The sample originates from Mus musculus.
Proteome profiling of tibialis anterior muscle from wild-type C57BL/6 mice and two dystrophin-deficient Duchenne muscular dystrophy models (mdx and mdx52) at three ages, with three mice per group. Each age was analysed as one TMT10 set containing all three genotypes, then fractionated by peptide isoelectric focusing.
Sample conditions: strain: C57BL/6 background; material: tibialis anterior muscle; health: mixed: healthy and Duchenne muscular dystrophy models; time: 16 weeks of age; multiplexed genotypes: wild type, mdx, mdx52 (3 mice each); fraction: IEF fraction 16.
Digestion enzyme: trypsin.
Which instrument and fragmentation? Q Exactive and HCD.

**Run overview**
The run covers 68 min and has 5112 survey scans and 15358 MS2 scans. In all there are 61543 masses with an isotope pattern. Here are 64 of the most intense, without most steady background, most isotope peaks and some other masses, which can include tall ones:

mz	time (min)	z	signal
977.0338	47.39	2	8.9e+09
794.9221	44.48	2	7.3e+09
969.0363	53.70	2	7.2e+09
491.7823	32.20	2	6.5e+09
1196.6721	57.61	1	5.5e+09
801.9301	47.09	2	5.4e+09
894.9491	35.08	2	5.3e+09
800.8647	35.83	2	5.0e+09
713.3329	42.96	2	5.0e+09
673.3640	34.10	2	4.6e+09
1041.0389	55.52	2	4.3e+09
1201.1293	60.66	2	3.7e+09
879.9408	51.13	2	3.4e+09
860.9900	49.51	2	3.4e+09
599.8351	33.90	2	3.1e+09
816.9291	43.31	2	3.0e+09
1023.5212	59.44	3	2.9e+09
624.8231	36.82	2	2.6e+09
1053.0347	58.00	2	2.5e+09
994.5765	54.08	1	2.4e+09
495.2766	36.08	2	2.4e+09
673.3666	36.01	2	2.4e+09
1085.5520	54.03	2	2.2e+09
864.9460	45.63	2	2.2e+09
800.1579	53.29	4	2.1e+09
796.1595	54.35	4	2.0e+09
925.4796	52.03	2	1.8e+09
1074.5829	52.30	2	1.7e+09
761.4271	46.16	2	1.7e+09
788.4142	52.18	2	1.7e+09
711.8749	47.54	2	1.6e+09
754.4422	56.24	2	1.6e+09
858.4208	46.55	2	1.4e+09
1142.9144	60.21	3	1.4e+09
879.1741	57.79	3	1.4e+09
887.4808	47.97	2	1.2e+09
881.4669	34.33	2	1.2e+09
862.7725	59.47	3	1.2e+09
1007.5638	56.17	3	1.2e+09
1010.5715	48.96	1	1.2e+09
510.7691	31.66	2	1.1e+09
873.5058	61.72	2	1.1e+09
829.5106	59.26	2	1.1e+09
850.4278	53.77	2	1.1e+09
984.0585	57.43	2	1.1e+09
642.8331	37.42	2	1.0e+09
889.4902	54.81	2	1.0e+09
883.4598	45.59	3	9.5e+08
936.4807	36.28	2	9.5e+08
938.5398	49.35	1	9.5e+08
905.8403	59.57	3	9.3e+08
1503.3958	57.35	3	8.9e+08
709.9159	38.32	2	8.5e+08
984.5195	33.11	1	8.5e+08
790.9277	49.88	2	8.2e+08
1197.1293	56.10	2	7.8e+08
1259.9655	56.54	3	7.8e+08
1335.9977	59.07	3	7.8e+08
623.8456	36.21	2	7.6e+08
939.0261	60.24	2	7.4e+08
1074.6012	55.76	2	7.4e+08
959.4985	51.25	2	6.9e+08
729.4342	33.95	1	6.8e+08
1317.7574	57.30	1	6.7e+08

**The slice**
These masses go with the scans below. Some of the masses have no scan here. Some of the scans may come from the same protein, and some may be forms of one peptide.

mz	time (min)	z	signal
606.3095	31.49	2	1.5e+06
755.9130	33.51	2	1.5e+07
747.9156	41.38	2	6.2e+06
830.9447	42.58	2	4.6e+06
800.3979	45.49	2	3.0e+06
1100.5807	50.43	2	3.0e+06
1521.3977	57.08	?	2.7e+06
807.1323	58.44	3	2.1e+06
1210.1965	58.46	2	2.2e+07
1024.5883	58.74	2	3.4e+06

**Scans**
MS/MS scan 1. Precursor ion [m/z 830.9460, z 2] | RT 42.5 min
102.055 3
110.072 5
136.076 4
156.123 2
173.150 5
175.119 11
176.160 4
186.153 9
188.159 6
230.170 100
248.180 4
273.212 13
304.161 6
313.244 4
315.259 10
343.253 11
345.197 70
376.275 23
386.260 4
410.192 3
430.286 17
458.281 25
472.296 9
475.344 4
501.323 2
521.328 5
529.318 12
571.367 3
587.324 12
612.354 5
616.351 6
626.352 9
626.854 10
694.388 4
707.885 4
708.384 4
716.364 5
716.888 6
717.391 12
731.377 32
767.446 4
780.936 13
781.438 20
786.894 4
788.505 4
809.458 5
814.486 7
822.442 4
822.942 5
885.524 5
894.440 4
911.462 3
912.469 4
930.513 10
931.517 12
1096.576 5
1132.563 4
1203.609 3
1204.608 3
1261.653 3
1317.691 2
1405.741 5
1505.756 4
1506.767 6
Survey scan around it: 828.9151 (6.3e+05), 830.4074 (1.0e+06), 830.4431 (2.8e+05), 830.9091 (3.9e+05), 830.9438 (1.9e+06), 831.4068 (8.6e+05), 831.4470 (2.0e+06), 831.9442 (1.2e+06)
Identified fragments: y1 = 376.275, y3 = 767.446, y4 = 930.513, y6 = 1132.563, y7 = 1203.609, b1 = 345.197, b2 = 458.281, b3 = 529.318, b4 = 616.351, b5 = 731.377, b6 = 894.440, y2-H2O = 521.328, a2 = 430.286, a3 = 501.323, imm. Y = 136.076, intact tag = 230.170, y7 13C = 1204.608
Match: (+229.16)-DIASDYK(+100.02)YK(+229.16)
How sure: 0.90
Alternative assignments: none
Source protein: Nebulin (Neb, A0A571BF58)

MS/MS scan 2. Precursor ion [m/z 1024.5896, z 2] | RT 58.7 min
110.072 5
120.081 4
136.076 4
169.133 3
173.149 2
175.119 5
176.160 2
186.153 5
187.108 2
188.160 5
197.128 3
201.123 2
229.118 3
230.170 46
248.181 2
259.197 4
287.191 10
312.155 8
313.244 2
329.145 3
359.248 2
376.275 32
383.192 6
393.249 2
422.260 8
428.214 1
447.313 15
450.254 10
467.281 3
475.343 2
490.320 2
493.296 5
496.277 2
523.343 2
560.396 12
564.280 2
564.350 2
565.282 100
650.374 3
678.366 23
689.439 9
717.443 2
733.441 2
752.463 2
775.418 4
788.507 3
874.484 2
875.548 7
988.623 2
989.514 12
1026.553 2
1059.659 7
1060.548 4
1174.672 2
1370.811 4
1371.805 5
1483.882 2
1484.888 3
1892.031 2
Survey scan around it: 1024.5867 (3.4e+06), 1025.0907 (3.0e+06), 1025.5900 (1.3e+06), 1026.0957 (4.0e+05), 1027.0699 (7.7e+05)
Identified fragments: y1 = 376.275, y2 = 447.313, y3 = 560.396, y4 = 689.439, y5 = 788.507, y7 = 988.623, y8 = 1059.659, y11 = 1370.811, y12 = 1483.882, b1 = 287.191, b2 = 450.254, b3 = 565.282, b4 = 678.366, b5 = 775.418, b6 = 874.484, b7 = 989.514, b8 = 1060.548, y1-NH3 = 359.248, y12-H2O^2 = 733.441, a1 = 259.197, a2 = 422.260, a4 = 650.374, internal PV-CO = 169.133, internal SV = 187.108, internal PV = 197.128, internal IS = 201.123, internal DL = 229.118, internal PVD = 312.155, internal PVDA = 383.192, internal PVDAI = 496.277, imm. Y = 136.076, intact tag = 230.170, y11 13C = 1371.805, y12 13C = 1484.888
Match: (+229.16)-GYDLPVDAISVQ(+0.98)LAK(+229.16)
How sure: 0.99
Alternative assignments: none
Source protein: Nebulin (Neb, A0A571BF58)

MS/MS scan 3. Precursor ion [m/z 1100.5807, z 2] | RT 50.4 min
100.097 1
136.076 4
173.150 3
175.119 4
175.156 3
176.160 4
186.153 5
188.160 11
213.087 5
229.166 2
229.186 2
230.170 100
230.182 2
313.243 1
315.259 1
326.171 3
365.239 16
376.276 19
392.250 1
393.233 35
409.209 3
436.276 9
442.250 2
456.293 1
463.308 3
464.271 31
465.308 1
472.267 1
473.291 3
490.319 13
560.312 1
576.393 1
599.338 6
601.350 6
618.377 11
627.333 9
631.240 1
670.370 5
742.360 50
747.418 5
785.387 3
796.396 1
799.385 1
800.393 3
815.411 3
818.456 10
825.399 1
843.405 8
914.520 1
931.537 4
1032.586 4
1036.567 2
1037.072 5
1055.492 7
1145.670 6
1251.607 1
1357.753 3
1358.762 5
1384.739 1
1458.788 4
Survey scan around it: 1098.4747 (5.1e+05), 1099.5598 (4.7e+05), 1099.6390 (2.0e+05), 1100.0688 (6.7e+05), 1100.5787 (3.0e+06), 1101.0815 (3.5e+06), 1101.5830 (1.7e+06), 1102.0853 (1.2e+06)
Identified fragments: y1 = 376.276, y2 = 490.319, y3 = 618.377, y4 = 747.418, y5 = 818.456, y6 = 931.537, y7 = 1032.586, y8 = 1145.670, y10 = 1357.753, y11 = 1458.788, b1 = 393.233, b2 = 464.271, b3 = 627.333, b4 = 742.360, b5 = 843.405, b7 = 1055.492, y2-NH3 = 473.291, y3-NH3 = 601.350, y6-NH3 = 914.520, y10-H2O^2 = 670.370, b5-H2O = 825.399, b9-H2O = 1251.607, a1 = 365.239, a2 = 436.276, a3 = 599.338, a5 = 815.411, internal PD = 213.087, internal PDL = 326.171, imm. Y = 136.076, intact tag = 230.170
Match: (+229.16)-YAYDTPDLTLAEQNK(+229.16)
How sure: 0.99
Alternative assignments: none
Source protein: Nebulin (Neb, A0A571BF58)

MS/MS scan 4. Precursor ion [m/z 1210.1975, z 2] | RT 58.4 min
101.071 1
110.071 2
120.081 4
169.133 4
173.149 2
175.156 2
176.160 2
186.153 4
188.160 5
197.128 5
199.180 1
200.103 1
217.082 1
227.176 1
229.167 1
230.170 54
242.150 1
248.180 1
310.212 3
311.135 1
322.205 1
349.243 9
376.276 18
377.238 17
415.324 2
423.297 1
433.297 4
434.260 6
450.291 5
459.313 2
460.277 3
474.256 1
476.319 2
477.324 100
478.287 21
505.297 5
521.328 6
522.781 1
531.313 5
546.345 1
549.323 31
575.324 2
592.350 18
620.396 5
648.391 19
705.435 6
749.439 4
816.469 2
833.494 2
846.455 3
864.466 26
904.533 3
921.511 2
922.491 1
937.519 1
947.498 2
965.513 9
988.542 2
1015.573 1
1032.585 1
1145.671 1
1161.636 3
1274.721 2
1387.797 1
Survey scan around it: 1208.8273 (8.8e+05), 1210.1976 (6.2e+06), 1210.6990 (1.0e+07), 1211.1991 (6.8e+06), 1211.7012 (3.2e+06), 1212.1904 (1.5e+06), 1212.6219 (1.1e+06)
Identified fragments: y1 = 376.276, y2 = 477.324, y3 = 592.350, y4 = 705.435, y5 = 833.494, y6 = 904.533, y7 = 1032.585, y8 = 1145.671, b1 = 377.238, b2 = 478.287, b3 = 549.323, b4 = 648.391, b5 = 749.439, b6 = 864.466, b7 = 965.513, b9 = 1161.636, b10 = 1274.721, b11 = 1387.797, y2-H2O = 459.313, y3-NH3 = 575.324, y5-NH3 = 816.469, b2-H2O = 460.277, b3-H2O = 531.313, b6-H2O = 846.455, b7-H2O = 947.498, a1 = 349.243, a2 = 450.291, a3 = 521.328, a4 = 620.396, a7 = 937.519, internal PV-CO = 169.133, internal PV = 197.128, internal LL-CO = 199.180, internal QA = 200.103, internal TD = 217.082, internal LL = 227.176, internal LQ = 242.150, internal PVL = 310.212, internal PVLL = 423.297, imm. Q = 101.071, imm. F = 120.081, intact tag = 230.170
Match: (+229.16)-FTAVTDTPVLLQAQLN(+0.98)TK(+229.16)
How sure: 0.99
Alternative assignments: none
Source protein: Nebulin (Neb, A0A571BF58)

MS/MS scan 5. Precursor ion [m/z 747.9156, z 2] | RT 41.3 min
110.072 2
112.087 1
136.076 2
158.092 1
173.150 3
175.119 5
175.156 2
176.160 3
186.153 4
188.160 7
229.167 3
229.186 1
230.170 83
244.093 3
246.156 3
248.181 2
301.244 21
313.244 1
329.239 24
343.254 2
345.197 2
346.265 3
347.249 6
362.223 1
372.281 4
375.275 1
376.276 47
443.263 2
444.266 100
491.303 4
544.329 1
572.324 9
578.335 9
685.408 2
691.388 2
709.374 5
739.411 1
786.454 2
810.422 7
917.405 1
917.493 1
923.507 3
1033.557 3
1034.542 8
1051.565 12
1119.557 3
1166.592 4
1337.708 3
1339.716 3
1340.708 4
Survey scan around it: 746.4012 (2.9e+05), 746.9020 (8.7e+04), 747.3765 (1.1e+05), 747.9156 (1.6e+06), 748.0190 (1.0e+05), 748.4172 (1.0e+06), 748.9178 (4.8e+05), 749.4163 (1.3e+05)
Identified fragments: y1 = 376.276, y2 = 491.303, y3 = 578.335, y4 = 709.374, y5 = 810.422, y6 = 923.507, y7 = 1051.565, y8 = 1166.592, b1 = 329.239, b2 = 444.266, b3 = 572.324, b4 = 685.408, b5 = 786.454, b6 = 917.493, b8 = 1119.557, y7-H2O = 1033.557, y7-NH3 = 1034.542, a1 = 301.244, a3 = 544.329, internal N(+0.98)Q = 244.093, intact tag = 230.170
Match: (+229.16)-VN(+0.98)QITMSDK(+229.16)
How sure: 0.99
Alternative assignments: none
Source protein: Nebulin (Neb, A0A571BF58)

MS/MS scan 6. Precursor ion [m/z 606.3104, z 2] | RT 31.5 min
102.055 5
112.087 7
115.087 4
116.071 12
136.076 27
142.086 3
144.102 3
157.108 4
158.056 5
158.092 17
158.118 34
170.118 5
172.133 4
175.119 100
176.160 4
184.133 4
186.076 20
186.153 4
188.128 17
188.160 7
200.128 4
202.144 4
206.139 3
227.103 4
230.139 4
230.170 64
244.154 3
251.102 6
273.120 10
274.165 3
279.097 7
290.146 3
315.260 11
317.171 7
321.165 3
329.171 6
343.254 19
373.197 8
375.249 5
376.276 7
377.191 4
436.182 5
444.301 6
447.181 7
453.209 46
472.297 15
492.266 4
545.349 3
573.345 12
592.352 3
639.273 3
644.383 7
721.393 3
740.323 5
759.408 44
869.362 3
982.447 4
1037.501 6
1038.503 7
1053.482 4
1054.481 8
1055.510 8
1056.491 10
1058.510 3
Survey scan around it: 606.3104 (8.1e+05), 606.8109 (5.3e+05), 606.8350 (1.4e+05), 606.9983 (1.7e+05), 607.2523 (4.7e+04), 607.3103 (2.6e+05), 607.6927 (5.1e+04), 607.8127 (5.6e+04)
Identified fragments: y1 = 175.119, y2 = 290.146, y3 = 453.209, y5 = 639.273, y6 = 740.323, y7 = 869.362, b1 = 343.254, b2 = 472.297, b3 = 573.345, b4 = 644.383, b5 = 759.408, b7 = 1037.501, y1-H2O = 157.108, y1-NH3 = 158.092, y2-NH3 = 273.120, y3-NH3 = 436.182, a1 = 315.260, a2 = 444.301, a3 = 545.349, internal DY-CO = 251.102, internal DY = 279.097, imm. E = 102.055, imm. R-NH3 = 112.087, imm. Y = 136.076, intact tag = 230.170, b7 13C = 1038.503
Match: (+229.16)-LETADYDR
How sure: 0.99
Alternative assignments: none
Source protein: Nebulin (Neb, A0A571BF58)

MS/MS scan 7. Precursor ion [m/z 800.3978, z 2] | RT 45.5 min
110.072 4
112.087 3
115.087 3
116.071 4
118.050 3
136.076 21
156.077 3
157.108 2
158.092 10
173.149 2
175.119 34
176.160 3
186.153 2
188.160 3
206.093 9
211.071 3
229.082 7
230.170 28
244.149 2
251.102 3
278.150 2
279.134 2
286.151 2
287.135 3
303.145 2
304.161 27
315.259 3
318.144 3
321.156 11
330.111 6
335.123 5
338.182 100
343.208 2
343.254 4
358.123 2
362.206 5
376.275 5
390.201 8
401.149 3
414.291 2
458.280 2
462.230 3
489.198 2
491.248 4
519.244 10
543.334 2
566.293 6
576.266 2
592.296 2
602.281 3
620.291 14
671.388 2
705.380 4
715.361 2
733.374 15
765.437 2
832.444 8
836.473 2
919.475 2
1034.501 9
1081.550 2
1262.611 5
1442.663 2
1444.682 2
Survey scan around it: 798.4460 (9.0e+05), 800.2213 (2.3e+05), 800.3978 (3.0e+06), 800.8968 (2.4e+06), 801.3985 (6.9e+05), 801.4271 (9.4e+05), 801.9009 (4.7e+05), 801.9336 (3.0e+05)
Identified fragments: y1 = 175.119, y2 = 338.182, y4 = 566.293, y9 = 1081.550, b1 = 390.201, b2 = 519.244, b3 = 620.291, b4 = 733.374, b5 = 832.444, b6 = 919.475, b7 = 1034.501, b9 = 1262.611, y1-H2O = 157.108, y1-NH3 = 158.092, y2-NH3 = 321.156, b3-H2O = 602.281, b4-H2O = 715.361, a1 = 362.206, a2 = 491.248, a3 = 592.296, a4 = 705.380, imm. R-NH3 = 112.087, imm. Y = 136.076, intact tag = 230.170
Match: (+229.16)-C(+57.02)Q(+0.98)TLVSDIDYR
How sure: 0.99
Alternative assignments: none
Source protein: Nebulin (Neb, A0A571BF58)

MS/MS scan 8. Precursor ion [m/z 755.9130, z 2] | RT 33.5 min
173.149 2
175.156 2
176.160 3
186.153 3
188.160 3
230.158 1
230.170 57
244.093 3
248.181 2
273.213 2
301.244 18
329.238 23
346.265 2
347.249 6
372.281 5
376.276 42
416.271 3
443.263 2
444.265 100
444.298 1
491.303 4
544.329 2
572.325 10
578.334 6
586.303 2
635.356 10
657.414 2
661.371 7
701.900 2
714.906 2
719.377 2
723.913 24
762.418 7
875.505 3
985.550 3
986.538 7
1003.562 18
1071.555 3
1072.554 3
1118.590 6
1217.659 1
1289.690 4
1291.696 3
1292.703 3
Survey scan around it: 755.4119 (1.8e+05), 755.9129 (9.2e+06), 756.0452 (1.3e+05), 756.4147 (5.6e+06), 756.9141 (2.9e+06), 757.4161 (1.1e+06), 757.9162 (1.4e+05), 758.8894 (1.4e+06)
Relative to scan 5, this peptide measures about 15.99 Da heavier. The peaks in common include scan 5's b1, b2, b3, y1, y2 and y3.
Identified fragments: y1 = 376.276, y2 = 491.303, y3 = 578.334, b1 = 329.238, b2 = 444.265, b3 = 572.325, y4-CH4SO = 661.371, y5-CH4SO = 762.418, y6-CH4SO = 875.505, y7-CH4SO = 1003.562, y8-CH4SO = 1118.590, b8-CH4SO = 1071.555, a1 = 301.244, a2 = 416.271, a3 = 544.329, precursor-CH4SO^2 = 723.913, internal N(+0.98)Q = 244.093, intact tag = 230.170, b8-CH4SO 13C = 1072.554
Match: (+229.16)-VN(+0.98)QITM(+15.99)SDK(+229.16)
How sure: 0.98
Alternative assignments: none
Source protein: Nebulin (Neb, A0A571BF58)

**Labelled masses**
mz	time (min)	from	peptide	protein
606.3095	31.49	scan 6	(+229.16)-LETADYDR	Neb
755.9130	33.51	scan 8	(+229.16)-VN(+0.98)QITM(+15.99)SDK(+229.16)	Neb
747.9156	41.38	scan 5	(+229.16)-VN(+0.98)QITMSDK(+229.16)	Neb
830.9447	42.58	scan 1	(+229.16)-DIASDYK(+100.02)YK(+229.16)	Neb
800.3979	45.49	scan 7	(+229.16)-C(+57.02)Q(+0.98)TLVSDIDYR	Neb
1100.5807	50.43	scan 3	(+229.16)-YAYDTPDLTLAEQNK(+229.16)	Neb
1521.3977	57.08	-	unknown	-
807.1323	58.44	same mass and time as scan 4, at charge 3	(+229.16)-FTAVTDTPVLLQAQLN(+0.98)TK(+229.16)	Neb
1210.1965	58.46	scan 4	(+229.16)-FTAVTDTPVLLQAQLN(+0.98)TK(+229.16)	Neb
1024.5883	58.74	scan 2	(+229.16)-GYDLPVDAISVQ(+0.98)LAK(+229.16)	Neb

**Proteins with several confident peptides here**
- Scans 1, 2, 3, 4, 5, 6, 7 and 8: 7 peptides of Nebulin (Neb, A0A571BF58). These scans cover residues 744-761, 1769-1777, 1808-1816, 2278-2292, 4796-4806, 5408-5415 and 6073-6087 of its 7523 residues.